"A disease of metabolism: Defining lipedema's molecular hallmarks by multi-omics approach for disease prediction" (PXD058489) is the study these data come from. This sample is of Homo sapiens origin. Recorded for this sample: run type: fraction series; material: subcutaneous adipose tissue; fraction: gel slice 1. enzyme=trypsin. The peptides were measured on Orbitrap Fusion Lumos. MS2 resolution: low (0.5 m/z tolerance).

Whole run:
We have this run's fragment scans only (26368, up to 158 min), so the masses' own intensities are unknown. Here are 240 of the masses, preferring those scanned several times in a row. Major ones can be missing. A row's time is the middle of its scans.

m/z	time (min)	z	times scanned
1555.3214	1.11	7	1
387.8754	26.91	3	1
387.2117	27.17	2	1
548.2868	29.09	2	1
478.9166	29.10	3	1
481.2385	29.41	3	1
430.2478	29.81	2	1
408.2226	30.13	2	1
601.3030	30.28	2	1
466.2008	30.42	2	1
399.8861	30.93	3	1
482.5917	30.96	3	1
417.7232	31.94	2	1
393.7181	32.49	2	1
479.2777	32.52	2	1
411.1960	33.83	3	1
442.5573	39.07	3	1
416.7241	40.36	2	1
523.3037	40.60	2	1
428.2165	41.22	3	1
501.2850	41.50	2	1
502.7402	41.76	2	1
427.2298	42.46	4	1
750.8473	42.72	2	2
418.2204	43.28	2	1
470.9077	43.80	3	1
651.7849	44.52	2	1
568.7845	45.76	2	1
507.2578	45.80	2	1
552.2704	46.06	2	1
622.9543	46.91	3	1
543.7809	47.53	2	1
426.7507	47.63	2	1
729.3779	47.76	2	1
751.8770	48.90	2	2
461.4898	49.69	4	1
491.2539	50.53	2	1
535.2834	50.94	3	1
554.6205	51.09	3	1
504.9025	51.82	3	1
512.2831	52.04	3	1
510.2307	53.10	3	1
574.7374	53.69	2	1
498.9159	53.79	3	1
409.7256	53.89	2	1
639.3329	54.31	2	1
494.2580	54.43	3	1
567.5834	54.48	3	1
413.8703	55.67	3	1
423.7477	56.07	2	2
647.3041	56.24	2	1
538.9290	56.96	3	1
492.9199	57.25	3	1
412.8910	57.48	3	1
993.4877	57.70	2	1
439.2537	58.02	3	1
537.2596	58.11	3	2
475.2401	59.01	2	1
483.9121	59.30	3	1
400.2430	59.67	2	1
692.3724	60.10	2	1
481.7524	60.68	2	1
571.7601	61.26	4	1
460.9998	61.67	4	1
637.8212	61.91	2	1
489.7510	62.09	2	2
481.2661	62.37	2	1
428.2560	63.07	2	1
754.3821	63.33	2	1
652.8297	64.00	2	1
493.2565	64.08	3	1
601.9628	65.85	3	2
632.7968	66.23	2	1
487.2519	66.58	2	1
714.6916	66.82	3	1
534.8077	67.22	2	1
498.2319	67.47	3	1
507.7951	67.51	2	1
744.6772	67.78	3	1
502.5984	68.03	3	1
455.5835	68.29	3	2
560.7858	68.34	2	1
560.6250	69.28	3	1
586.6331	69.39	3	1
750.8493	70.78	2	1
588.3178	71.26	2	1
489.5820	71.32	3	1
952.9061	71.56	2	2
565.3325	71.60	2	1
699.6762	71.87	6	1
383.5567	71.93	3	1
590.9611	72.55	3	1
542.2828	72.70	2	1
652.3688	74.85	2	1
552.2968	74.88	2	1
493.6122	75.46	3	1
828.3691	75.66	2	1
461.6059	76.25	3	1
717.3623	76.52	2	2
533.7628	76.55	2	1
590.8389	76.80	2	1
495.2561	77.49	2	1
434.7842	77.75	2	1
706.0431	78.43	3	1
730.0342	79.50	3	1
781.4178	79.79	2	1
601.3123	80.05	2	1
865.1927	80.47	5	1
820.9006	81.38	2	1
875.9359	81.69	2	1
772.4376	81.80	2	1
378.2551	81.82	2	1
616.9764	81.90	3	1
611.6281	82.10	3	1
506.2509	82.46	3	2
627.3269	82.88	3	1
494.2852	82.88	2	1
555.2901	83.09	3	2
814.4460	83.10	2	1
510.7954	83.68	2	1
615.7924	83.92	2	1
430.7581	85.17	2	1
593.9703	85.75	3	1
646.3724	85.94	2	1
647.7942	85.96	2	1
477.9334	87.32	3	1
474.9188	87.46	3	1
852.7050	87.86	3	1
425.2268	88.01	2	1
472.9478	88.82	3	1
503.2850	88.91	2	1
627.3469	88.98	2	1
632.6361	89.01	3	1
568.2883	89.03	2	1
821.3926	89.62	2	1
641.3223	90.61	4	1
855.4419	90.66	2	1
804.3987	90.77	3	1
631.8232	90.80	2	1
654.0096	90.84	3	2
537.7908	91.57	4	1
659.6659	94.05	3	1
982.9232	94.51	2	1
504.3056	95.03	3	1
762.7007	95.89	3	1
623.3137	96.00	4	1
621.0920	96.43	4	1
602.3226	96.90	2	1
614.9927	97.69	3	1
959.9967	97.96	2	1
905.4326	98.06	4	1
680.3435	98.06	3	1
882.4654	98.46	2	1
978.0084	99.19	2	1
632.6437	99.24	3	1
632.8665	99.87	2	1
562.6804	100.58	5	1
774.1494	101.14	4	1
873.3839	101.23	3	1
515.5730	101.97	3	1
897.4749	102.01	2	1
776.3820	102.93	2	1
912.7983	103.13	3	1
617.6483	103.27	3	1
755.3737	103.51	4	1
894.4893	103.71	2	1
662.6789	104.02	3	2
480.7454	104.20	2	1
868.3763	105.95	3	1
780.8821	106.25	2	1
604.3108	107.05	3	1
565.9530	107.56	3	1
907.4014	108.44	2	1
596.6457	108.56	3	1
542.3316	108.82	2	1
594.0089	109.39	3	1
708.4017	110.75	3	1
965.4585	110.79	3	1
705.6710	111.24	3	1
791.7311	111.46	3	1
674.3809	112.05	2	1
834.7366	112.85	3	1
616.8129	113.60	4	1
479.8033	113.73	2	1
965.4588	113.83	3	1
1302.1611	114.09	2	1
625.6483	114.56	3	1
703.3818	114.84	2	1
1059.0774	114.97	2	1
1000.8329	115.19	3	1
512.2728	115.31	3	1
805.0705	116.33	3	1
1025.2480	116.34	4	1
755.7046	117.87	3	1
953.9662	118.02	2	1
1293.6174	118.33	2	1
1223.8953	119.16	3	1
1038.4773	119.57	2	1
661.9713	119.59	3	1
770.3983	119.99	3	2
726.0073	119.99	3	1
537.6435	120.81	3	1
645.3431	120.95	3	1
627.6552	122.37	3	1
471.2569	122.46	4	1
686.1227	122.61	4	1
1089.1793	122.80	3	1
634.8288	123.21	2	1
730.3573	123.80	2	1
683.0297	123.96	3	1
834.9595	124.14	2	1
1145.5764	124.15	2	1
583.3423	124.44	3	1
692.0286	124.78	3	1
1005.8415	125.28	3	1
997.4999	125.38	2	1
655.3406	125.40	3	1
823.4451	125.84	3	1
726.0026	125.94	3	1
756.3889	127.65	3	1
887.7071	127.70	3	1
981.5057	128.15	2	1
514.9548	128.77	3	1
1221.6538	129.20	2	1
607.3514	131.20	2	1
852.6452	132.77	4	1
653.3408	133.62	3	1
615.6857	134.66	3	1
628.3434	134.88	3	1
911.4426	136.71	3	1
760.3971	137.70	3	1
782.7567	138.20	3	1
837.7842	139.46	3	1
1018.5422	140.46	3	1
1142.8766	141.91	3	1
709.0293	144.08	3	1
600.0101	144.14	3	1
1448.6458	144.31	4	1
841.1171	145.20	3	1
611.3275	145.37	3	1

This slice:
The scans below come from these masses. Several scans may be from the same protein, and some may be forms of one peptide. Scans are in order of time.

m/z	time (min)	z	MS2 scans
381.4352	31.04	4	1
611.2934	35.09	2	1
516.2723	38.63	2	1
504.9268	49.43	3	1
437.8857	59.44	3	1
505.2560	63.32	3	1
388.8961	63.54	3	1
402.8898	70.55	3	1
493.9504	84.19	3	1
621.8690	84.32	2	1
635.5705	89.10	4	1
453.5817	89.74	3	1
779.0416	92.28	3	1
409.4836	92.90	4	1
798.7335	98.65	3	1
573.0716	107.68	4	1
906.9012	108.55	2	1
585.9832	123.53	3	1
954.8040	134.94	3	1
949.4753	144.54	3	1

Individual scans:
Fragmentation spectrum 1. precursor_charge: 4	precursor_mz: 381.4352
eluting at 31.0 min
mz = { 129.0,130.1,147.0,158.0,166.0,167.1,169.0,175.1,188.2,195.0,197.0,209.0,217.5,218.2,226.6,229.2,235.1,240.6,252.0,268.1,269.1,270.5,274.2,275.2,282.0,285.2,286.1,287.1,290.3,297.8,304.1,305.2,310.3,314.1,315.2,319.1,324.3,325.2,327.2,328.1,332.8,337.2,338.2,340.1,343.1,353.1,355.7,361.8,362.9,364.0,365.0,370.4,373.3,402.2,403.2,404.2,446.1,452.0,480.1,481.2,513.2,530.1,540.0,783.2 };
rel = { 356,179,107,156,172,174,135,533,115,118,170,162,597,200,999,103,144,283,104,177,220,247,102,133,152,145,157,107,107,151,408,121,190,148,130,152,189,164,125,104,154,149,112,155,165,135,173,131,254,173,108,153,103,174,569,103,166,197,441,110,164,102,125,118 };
Labelled peaks:
y3+ 403.2
y1+ 175.1
b4+ 480.1
y2+ 304.1
b4++ 240.6
b2-NH3+ 269.1
b2-H2O+ 268.1
b3+ 343.1
b2+ 286.1
y1-NH3+ 158.0
b5++ 314.1
y6+ 783.2
b4+ M+1 481.2
y3+ M+1 404.2
Candidates, best first:
- ERGHM(ox)LENHVER, 99%
Source protein: Inter-alpha-trypsin inhibitor heavy chain H1 (ITIH1, P19827)

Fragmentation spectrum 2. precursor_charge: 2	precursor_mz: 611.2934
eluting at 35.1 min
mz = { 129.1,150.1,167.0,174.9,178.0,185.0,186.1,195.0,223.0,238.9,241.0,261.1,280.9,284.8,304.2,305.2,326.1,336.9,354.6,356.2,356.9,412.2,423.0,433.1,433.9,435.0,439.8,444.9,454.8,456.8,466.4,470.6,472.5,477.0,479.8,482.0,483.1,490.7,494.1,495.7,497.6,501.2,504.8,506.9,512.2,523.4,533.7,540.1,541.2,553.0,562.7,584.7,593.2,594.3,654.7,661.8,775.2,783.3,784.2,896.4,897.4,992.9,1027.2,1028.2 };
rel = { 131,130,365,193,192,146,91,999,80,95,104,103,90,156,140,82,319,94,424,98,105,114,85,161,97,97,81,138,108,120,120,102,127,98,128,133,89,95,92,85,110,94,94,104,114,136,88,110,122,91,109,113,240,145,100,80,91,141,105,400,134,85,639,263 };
Compared with scan 1, this peptide measures about 301.14 Da lighter. Recurring here: scan 1's y1+, y2+ and y6+.
Labelled peaks:
b2+ 195.0
y7+ 896.4
a2+ 167.0
b3+ 326.1
y1+ 174.9
y6+ 783.3
y2+ 304.2
y7+ M+1 897.4
Candidates, best first:
- GHMLENHVER, 99%
Source protein: Inter-alpha-trypsin inhibitor heavy chain H1 (ITIH1, P19827)

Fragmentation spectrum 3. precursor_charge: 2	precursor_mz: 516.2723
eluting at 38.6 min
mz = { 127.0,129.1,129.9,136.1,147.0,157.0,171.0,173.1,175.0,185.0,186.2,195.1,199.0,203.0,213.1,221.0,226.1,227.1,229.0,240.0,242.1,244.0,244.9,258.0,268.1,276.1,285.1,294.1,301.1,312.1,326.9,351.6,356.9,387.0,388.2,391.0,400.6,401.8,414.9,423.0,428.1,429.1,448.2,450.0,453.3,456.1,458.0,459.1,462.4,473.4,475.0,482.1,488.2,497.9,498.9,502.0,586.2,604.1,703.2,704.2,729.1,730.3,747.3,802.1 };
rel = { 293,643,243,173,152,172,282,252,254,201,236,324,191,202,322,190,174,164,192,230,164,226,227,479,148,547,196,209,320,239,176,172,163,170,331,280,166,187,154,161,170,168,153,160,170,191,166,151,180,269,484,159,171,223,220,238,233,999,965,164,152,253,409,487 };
Labelled peaks:
y6+ 604.1
y7+ 703.2
y1-H2O+ 129.1
y2+ 276.1
a3+ 301.1
y3+ 391.0
a2+ 173.1
b3-NH3+ 312.1
b4+ 428.1
y7+ M+1 704.2
b5-NH3+ 482.1
y1+ 147.0
Candidates, best first:
- EAKVAAADEK, 98%
Source protein: Serine/threonine-protein kinase TAO3 (TAOK3, Q9H2K8)

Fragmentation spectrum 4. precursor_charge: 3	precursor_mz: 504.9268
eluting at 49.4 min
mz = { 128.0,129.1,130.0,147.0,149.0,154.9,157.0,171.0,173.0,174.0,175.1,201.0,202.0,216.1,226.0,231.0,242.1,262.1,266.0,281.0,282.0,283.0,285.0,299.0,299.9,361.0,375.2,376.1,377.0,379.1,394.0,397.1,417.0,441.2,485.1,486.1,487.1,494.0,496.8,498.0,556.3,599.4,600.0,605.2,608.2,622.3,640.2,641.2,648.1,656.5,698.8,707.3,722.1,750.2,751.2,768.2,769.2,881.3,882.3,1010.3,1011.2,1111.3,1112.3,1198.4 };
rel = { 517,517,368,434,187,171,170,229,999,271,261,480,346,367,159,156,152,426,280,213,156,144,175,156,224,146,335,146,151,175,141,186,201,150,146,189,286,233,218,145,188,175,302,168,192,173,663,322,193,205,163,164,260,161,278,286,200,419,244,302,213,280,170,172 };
Labelled peaks:
a2+ 173.0
y5+ 640.2
y1-H2O+ 129.1
b2+ 201.0
y1+ 147.0
y2+ 262.1
y7+ 881.3
y3+ 375.2
y5+ M+1 641.2
y10++ 600.0
b9+ or y8+ 1010.3
y6+ 768.2
y9+ 1111.3
y7+ M+1 882.3
b9-H2O++ or y8-H2O++ 496.8
y4-NH3+ or b5-NH3+ 486.1
y9++ 556.3
y10+ 1198.4
y9+ M+1 1112.3
y12++ 707.3
y7++ 441.2
b5-H2O+ or y4-H2O+ 485.1
Candidates, best first:
- VTNSTELQHQLDK, 99%
Source protein: Early endosome antigen 1 (EEA1, Q15075)

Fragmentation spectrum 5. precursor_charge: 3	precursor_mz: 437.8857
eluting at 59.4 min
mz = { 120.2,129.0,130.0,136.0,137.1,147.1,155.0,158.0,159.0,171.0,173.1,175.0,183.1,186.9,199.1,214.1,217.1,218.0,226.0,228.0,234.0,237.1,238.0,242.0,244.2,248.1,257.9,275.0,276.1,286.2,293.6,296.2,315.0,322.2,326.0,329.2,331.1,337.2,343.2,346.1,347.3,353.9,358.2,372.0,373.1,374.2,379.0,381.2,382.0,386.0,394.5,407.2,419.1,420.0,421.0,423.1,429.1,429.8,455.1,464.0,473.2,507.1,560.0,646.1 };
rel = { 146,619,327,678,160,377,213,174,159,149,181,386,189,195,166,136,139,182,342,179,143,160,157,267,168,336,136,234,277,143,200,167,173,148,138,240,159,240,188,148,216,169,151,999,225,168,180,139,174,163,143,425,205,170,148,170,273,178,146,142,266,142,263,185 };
Labelled peaks:
y4+ 372.0
y1-H2O+ 129.0
b3+ 407.2
y1+ 147.1
a2+ 248.1
b2+ 276.1
y5+ 473.2
y3+ 275.0
y4+ M+1 373.1
y2+ 218.0
Candidates, best first:
- M(ox)KMPTFSTPGAK, 65%
- MKM(ox)PTFSTPGAK, 30%
Positional isomers that this scan does not fully resolve.
Source protein: Neuroblast differentiation-associated protein AHNAK (AHNAK, Q09666)

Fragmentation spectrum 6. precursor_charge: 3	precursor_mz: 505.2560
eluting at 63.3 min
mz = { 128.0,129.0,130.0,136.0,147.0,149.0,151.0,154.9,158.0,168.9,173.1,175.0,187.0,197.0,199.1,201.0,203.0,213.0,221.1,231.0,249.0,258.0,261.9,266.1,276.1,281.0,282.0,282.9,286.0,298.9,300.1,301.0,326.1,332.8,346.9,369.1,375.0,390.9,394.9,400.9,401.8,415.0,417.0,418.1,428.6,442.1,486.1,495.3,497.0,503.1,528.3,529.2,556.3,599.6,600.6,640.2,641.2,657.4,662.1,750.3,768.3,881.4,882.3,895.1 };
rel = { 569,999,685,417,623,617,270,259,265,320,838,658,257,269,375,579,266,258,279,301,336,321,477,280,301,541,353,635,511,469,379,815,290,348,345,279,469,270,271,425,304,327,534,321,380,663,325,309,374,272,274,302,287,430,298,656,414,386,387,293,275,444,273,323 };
Compared with scan 4, this peptide measures about 0.99 Da heavier. Shared peaks include that scan's y1+, y2+, y3+, y5+, y6+, y7+, y9++ and y10++.
Labelled peaks:
y5+ 640.2
y1+ 147.0
b2+ 201.0
y2+ 261.9
y3+ 375.0
y7+ 881.4
y10++ 599.6
y11++ 657.4
b5-H2O+ or y4-NH3+ 486.1
y6-H2O+ 750.3
y9++ 556.3
y6+ 768.3
y7+ M+1 882.3
y4+ 503.1
Candidates, best first:
- VTN(deam)STELQHQLDK, 98%
Source protein: Early endosome antigen 1 (EEA1, Q15075)

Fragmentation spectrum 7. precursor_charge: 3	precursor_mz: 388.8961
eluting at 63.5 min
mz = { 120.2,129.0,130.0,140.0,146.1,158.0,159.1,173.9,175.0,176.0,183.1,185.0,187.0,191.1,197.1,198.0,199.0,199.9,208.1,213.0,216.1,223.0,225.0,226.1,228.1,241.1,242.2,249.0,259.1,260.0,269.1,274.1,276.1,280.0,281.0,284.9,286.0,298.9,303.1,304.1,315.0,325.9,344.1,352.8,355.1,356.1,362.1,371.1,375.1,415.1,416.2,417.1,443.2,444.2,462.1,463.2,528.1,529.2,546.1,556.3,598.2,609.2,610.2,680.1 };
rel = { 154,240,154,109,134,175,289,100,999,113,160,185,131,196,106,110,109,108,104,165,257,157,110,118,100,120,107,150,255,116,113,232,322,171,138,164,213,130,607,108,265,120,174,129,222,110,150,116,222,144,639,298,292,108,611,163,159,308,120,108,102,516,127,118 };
Labelled peaks:
y1+ 175.0
y4+ 462.1
y5+ 609.2
y2+ 276.1
b4+ 443.2
b2+ 216.1
y2-NH3+ 259.1
y3+ 375.1
y1-NH3+ 158.0
b3+ 344.1
y4+ M+1 463.2
y5+ M+1 610.2
b2-H2O+ 198.0
b5+ 556.3
Candidates, best first:
- KSQVLFSVTR, 99%
Source protein: Chondroitin sulfate proteoglycan 4 (CSPG4, Q6UVK1)

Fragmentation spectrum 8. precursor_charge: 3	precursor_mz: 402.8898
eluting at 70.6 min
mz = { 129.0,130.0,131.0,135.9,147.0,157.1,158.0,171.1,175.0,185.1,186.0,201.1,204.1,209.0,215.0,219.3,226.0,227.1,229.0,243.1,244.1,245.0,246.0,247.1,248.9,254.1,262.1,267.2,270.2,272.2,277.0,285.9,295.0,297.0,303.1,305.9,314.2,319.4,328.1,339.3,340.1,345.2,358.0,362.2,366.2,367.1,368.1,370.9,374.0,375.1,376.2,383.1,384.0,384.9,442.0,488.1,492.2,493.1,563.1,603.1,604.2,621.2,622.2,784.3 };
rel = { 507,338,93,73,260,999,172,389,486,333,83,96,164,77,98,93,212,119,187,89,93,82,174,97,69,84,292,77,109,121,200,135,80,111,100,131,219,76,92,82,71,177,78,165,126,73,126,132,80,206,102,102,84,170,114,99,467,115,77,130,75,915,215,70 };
Labelled peaks: none made
Candidates, best first: no reliable match

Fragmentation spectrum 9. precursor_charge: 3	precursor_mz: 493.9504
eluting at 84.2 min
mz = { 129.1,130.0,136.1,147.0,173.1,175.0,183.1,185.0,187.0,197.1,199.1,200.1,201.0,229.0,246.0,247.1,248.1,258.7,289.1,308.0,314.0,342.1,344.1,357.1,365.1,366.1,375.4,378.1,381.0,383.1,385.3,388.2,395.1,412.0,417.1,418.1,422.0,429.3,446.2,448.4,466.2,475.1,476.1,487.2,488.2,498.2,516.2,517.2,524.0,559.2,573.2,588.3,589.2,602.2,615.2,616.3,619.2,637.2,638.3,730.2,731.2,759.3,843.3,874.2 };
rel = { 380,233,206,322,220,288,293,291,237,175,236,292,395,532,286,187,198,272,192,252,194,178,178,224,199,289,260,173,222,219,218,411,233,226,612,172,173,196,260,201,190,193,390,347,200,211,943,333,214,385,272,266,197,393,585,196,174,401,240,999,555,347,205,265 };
Labelled peaks:
y6+ 730.2
y4+ 516.2
y3+ 417.1
y5+ 615.2
y6+ M+1 731.2
b5+ 637.2
y4+ M+1 517.2
y1+ 147.0
y6++ 366.1
y4++ 258.7
a3+ 395.1
b4+ 524.0
y7+ 843.3
a2+ 248.1
y5+ M+1 616.3
b5-H2O+ 619.2
y3+ M+1 418.1
Candidates, best first:
- KM(ox)FTLLDVVNRK, 99%
Source protein: Chondroitin sulfate proteoglycan 4 (CSPG4, Q6UVK1)

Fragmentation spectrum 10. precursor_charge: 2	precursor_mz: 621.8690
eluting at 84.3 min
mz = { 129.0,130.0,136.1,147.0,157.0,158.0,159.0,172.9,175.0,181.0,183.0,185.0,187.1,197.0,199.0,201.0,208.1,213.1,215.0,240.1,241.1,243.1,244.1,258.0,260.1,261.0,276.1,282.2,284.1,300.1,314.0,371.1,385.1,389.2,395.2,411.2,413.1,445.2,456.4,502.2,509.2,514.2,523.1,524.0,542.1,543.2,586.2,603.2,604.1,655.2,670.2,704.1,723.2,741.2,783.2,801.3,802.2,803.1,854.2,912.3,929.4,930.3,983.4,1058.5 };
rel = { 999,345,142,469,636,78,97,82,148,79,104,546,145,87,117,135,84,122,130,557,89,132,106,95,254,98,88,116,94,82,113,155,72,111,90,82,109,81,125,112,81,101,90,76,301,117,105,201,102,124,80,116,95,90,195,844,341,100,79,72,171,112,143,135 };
Labelled peaks:
y1-H2O+ 129.0
b2-H2O+ 240.1
y1+ 147.0
y2+ 260.1
b7+ 783.2
b3+ 371.1
b9+ 983.4
y2-NH3+ 243.1
y3+ 389.2
b2+ 258.0
b6+ 670.2
Candidates, best first:
- EKLEAVIAELK, 95%
Source protein: Thioredoxin domain-containing protein 2 (TXNDC2, Q86VQ3)

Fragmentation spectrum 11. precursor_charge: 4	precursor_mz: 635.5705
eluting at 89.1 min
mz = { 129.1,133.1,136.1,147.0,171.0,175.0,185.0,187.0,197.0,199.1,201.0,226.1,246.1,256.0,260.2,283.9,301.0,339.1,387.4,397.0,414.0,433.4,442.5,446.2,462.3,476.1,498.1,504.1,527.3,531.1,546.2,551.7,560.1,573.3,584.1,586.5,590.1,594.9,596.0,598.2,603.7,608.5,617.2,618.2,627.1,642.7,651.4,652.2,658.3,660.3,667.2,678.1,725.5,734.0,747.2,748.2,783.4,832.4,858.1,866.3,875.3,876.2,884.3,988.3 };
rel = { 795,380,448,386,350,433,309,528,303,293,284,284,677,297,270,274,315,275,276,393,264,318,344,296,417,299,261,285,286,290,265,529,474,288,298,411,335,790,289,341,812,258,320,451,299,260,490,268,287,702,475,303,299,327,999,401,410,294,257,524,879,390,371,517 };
Labelled peaks:
y7+ 747.2
y8+ 875.3
b12++ 603.7
y6+ or b13++ 660.3
y2+ 246.1
y12++ 667.2
y1+ 175.0
b9++ 462.3
b15++ 783.4
y7+ M+1 748.2
y8+ M+1 876.2
b14++ 734.0
b3+ 301.0
y5+ 531.1
y12-H2O++ 658.3
b2-H2O+ 226.1
Candidates, best first:
- KN(deam)GNHVANSPVSIM(ox)VVQSEIGDAR, 65%
- KNGN(deam)HVANSPVSIM(ox)VVQSEIGDAR, 15%
- KNGNHVAN(deam)SPVSIM(ox)VVQSEIGDAR, 15%
Positional isomers that this scan does not fully resolve.
Source protein: Filamin-B (FLNB, O75369)

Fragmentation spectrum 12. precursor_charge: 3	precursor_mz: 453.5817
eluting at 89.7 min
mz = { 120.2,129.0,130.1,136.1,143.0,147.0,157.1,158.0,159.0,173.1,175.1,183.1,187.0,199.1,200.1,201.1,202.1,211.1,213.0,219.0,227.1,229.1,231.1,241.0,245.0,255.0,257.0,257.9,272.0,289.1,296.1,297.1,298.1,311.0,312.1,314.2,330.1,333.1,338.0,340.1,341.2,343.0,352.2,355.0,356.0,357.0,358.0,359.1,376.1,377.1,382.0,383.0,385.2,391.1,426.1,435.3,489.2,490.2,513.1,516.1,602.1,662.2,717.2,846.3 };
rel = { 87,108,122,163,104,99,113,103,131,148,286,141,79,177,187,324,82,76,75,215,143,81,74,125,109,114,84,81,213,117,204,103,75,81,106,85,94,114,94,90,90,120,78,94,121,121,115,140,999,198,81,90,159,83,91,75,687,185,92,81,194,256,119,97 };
Labelled peaks:
y3+ 376.1
y4+ 489.2
b2+ 201.1
y1+ 175.1
y2-NH3+ 272.0
b3-H2O+ 296.1
y3+ M+1 377.1
y5+ 602.1
y4+ M+1 490.2
b4+ 385.2
a2+ 173.1
y3-NH3+ or y6++ 359.1
y2+ 289.1
y1-H2O+ 157.1
y7+ 846.3
b3+ 314.2
Candidates, best first:
- LSLAQEDLISNR, 99%
Source protein: Early endosome antigen 1 (EEA1, Q15075)

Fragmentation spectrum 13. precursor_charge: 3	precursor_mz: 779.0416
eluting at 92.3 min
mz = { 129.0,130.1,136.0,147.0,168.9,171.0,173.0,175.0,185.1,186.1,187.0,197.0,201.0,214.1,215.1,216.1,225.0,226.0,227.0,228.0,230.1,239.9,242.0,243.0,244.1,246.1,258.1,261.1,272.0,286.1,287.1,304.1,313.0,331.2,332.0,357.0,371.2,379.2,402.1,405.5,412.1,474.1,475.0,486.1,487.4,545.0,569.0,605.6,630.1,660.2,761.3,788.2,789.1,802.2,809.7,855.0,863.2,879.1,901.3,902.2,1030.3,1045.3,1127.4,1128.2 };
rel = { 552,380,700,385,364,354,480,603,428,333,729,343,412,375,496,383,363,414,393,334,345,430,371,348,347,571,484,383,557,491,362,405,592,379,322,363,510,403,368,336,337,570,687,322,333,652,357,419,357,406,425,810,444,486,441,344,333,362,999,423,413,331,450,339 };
Labelled peaks:
y7+ 901.3
y6+ 788.2
immonium Y 136.0
y1+ 175.0
b2+ 129.0
y6+ M+1 789.1
y7+ M+1 902.2
y8+ 1030.3
y5+ 660.2
y2+ 304.1
b8+ 863.2
Candidates, best first:
- GAGM(ox)TEHYVTQLELQDLQER picked at isotope +1, 99%
Source protein: Nesprin-1 (SYNE1, Q8NF91)

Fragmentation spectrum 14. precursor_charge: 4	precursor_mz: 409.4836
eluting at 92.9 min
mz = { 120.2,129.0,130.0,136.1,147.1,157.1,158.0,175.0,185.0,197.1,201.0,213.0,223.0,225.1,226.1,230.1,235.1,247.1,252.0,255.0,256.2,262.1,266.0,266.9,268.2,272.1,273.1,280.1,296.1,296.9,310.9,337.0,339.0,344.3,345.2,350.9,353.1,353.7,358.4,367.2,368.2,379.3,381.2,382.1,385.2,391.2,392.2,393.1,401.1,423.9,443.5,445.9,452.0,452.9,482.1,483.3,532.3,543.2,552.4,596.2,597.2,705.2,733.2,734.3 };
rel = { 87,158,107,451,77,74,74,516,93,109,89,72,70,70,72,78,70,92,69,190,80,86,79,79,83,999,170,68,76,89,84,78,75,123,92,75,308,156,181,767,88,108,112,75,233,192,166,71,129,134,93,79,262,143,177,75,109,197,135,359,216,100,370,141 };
Labelled peaks:
y2+ 272.1
y1+ 175.0
b6+ 733.2
b5+ 596.2
y8++ or b8++ 452.0
y3+ 385.2
b10-H2O++ 543.2
y2-NH3+ 255.0
b4+ 482.1
a1+ 129.0
b6+ M+1 734.3
b10++ 552.4
y4+ 532.3
b4+ M+1 483.3
y1-NH3+ 158.0
y1-H2O+ 157.1
b2-H2O+ 252.0
Candidates, best first:
- RLPN(deam)NHIGISFIPR, 60%
- RLPNN(deam)HIGISFIPR, 25%
Positional isomers that this scan does not fully resolve.
Source protein: Filamin-B (FLNB, O75369)

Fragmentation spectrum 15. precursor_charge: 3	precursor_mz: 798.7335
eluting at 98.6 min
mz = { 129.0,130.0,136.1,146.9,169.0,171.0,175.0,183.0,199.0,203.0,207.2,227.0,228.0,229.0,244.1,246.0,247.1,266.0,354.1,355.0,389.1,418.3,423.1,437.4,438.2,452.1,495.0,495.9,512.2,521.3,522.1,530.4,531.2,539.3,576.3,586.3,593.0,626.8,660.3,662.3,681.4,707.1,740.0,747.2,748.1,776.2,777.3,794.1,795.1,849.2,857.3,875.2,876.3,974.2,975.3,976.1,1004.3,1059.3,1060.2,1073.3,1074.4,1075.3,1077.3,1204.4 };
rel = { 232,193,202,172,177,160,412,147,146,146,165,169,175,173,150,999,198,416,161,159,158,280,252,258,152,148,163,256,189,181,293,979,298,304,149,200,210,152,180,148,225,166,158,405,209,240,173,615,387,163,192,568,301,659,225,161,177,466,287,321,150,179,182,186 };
Labelled peaks:
y2+ 246.0
b11-H2O++ 530.4
y9+ 974.2
b8+ 794.1
y8+ 875.2
y5++ 266.0
y1+ 175.0
y7+ 747.2
b8+ M+1 795.1
y10+ 1073.3
b11++ 539.3
y8+ M+1 876.3
b5+ 522.1
y4+ 418.3
b10++ 495.9
b4+ 423.1
b8-H2O+ 776.2
y9+ M+1 975.3
b6+ 593.0
y7+ M+1 748.1
y8-H2O+ 857.3
y11+ 1204.4
b11+ 1077.3
y6+ 660.3
b21++ 1075.3
y2-H2O+ 228.0
b7+ 707.1
b7++ 354.1
y10+ M+1 1074.4
Candidates, best first:
- NGNHVANSPVSIMVVQSEIGDAR, 99%
Source protein: Filamin-B (FLNB, O75369)

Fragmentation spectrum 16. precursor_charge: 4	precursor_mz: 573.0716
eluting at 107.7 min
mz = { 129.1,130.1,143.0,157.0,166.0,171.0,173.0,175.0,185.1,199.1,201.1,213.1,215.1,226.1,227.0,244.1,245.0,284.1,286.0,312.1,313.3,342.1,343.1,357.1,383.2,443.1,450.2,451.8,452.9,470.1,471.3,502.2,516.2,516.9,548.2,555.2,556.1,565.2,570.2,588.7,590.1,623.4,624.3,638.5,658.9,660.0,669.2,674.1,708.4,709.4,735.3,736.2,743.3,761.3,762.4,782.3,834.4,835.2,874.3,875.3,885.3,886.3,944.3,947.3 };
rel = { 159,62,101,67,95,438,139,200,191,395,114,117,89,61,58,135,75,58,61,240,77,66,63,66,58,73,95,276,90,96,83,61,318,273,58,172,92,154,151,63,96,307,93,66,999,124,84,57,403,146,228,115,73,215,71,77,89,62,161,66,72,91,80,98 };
Labelled peaks:
y11++ 658.9
y12++ 708.4
y8++ 516.2
y10++ 623.4
y7++ 451.8
b7+ 761.3
y1+ 175.0
b8+ 874.3
b2+ 244.1
b4+ 470.1
y7-NH3+ 885.3
b7+ M+1 762.4
y1-H2O+ 157.0
b8+ M+1 875.3
b3+ 357.1
y4+ 548.2
b6+ 674.1
Candidates, best first:
- KDLLFGSIVAVDEPTRPIYR, 99%
Source protein: Chondroitin sulfate proteoglycan 4 (CSPG4, Q6UVK1)

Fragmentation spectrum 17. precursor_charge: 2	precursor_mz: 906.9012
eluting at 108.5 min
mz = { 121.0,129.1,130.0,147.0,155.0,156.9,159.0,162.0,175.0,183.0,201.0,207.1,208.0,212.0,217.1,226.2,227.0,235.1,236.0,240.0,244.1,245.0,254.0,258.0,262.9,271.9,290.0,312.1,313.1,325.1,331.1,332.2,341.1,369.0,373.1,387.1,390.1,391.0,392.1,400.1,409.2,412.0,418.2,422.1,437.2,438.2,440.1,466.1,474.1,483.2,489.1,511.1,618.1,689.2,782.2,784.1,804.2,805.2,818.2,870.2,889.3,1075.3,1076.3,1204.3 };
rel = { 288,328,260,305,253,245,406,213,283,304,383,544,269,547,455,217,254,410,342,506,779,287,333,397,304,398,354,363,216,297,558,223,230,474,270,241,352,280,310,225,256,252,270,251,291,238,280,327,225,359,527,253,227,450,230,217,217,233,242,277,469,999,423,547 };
Labelled peaks: none made
Candidates, best first: none found

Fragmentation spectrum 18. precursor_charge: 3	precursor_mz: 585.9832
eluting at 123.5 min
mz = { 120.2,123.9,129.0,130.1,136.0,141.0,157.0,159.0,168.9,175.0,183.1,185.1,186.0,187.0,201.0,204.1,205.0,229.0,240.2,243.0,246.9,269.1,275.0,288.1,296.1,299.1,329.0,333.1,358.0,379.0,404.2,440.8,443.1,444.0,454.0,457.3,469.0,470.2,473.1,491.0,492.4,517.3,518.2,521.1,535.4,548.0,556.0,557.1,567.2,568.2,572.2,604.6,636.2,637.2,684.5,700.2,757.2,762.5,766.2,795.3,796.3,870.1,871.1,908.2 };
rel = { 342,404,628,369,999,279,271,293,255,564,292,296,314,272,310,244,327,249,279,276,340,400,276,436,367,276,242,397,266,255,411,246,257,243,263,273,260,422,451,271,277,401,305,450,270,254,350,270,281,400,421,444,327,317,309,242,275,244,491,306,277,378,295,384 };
Labelled peaks:
a1+ 129.0
y1+ 175.0
b10++ 604.6
y2+ 288.1
y7+++ 296.1
b6+ 757.2
y11+++ 457.3
y1-H2O+ 157.0
a3+ 358.0
y7++ 443.1
b6++ or y6++ 379.0
Candidates, best first:
- RQTQKDLEHAM(ox)LLR picked at isotope +1, 45%
- GM(ox)GGAFVLVLYDEIKK, 10%
The fragments do not clearly separate these candidates.
Source protein: Serine/threonine-protein kinase TAO1 (TAOK1, Q7L7X3), if the peptide is right

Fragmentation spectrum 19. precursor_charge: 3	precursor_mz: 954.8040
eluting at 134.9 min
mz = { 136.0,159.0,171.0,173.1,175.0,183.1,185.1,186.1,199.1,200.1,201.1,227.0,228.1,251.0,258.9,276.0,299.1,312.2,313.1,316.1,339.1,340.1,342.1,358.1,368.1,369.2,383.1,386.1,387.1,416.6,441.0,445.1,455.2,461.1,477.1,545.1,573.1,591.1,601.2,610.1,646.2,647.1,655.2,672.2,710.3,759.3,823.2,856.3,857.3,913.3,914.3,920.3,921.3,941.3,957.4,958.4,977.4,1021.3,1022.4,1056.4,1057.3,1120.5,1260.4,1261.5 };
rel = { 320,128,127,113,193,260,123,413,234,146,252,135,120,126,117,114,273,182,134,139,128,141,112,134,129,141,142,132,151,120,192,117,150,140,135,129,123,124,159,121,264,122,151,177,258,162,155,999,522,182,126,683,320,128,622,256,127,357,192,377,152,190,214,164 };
Labelled peaks:
y8+ 920.3
b2+ 186.1
y9+ 1021.3
immonium Y 136.0
b3+ 299.1
y6+ 710.3
b12+ 1260.4
y1+ 175.0
y9+ M+1 1022.4
y10+ 1120.5
b9+ 913.3
b7+ 672.2
b12+ M+1 1261.5
b6+ 601.2
y7+ 823.2
b7-NH3+ 655.2
y3-NH3+ or a4+ 358.1
b4+ 386.1
b4-H2O+ 368.1
b9+ M+1 914.3
y5-H2O+ 591.1
Candidates, best first:
- ANLSSQALQM(ox)SLDYGFVTPLTSM(ox)SIR, 99%
Source protein: Inter-alpha-trypsin inhibitor heavy chain H1 (ITIH1, P19827)

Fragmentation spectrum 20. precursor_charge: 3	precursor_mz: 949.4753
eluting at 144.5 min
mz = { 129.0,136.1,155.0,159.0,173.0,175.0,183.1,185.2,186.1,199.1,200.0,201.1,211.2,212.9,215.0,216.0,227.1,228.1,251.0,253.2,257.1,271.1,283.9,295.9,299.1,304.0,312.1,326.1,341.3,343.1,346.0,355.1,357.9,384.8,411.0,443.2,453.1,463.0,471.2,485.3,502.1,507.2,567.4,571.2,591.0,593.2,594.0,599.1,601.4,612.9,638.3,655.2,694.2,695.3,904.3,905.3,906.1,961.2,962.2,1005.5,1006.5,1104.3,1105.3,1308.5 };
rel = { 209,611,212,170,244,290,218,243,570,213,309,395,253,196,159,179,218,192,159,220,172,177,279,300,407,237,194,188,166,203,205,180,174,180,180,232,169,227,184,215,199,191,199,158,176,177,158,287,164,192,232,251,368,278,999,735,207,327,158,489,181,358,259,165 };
Compared with scan 19, this peptide measures about 15.99 Da lighter. The peaks in common include scan 19's b2+, b3+ and y1+. Moved by the same mass: scan 19's y6+ to 694.2, y8+ to 904.3, y9+ to 1005.5, y10+ to 1104.3.
Labelled peaks:
y8+ 904.3
y8+ M+1 905.3
immonium Y 136.1
b2+ 186.1
y9+ 1005.5
b3+ 299.1
y6+ 694.2
y10+ 1104.3
y1+ 175.0
y10+ M+1 1105.3
y9+ M+1 1006.5
a3+ or y2-NH3+ 271.1
y5+ 593.2
y12+ 1308.5
Candidates, best first:
- ANLSSQALQM(ox)SLDYGFVTPLTSMSIR, 90%
Source protein: Inter-alpha-trypsin inhibitor heavy chain H1 (ITIH1, P19827)

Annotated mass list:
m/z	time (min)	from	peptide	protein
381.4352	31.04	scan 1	ERGHM(ox)LENHVER	ITIH1
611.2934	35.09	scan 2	GHMLENHVER	ITIH1
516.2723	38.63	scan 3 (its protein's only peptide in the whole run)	EAKVAAADEK	TAOK3 (rests on one peptide)
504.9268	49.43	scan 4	VTNSTELQHQLDK	EEA1
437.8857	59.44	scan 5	M(ox)KMPTFSTPGAK (site uncertain)	AHNAK
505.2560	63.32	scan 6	VTN(deam)STELQHQLDK	EEA1
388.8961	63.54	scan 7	KSQVLFSVTR	CSPG4
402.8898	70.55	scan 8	unlabelled	-
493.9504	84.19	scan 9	KM(ox)FTLLDVVNRK	CSPG4
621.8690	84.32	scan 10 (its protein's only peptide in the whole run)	EKLEAVIAELK	TXNDC2 (rests on one peptide)
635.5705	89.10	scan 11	KN(deam)GNHVANSPVSIM(ox)VVQSEIGDAR (site uncertain)	FLNB
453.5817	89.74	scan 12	LSLAQEDLISNR	EEA1
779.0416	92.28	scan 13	GAGM(ox)TEHYVTQLELQDLQER picked at isotope +1	SYNE1
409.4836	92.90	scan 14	RLPN(deam)NHIGISFIPR (site uncertain)	FLNB
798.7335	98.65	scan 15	NGNHVANSPVSIMVVQSEIGDAR	FLNB
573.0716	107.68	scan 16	KDLLFGSIVAVDEPTRPIYR	CSPG4
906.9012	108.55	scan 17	unlabelled	-
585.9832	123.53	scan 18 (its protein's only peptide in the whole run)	RQTQKDLEHAM(ox)LLR picked at isotope +1 (only a guess)	TAOK1, if the peptide is right (rests on one peptide)
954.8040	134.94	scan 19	ANLSSQALQM(ox)SLDYGFVTPLTSM(ox)SIR	ITIH1
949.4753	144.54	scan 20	ANLSSQALQM(ox)SLDYGFVTPLTSMSIR	ITIH1

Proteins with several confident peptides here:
- Scans 1, 2, 19 and 20: 3 peptides of Inter-alpha-trypsin inhibitor heavy chain H1 (ITIH1, P19827). These scans cover residues 553-564 and 587-612 of its 911 residues.
- Scans 4, 6 and 12: 2 peptides of Early endosome antigen 1 (EEA1, Q15075). These scans cover residues 473-485 and 1056-1067 of its 1411 residues.
- Scans 7, 9 and 16: 3 peptides of Chondroitin sulfate proteoglycan 4 (CSPG4, Q6UVK1). These scans cover residues 465-474, 492-503 and 1061-1080 of its 2322 residues.
- Scans 11, 14 and 15: 3 peptides of Filamin-B (FLNB, O75369). These scans cover residues 1956-1969 and 1980-2003 of its 2602 residues.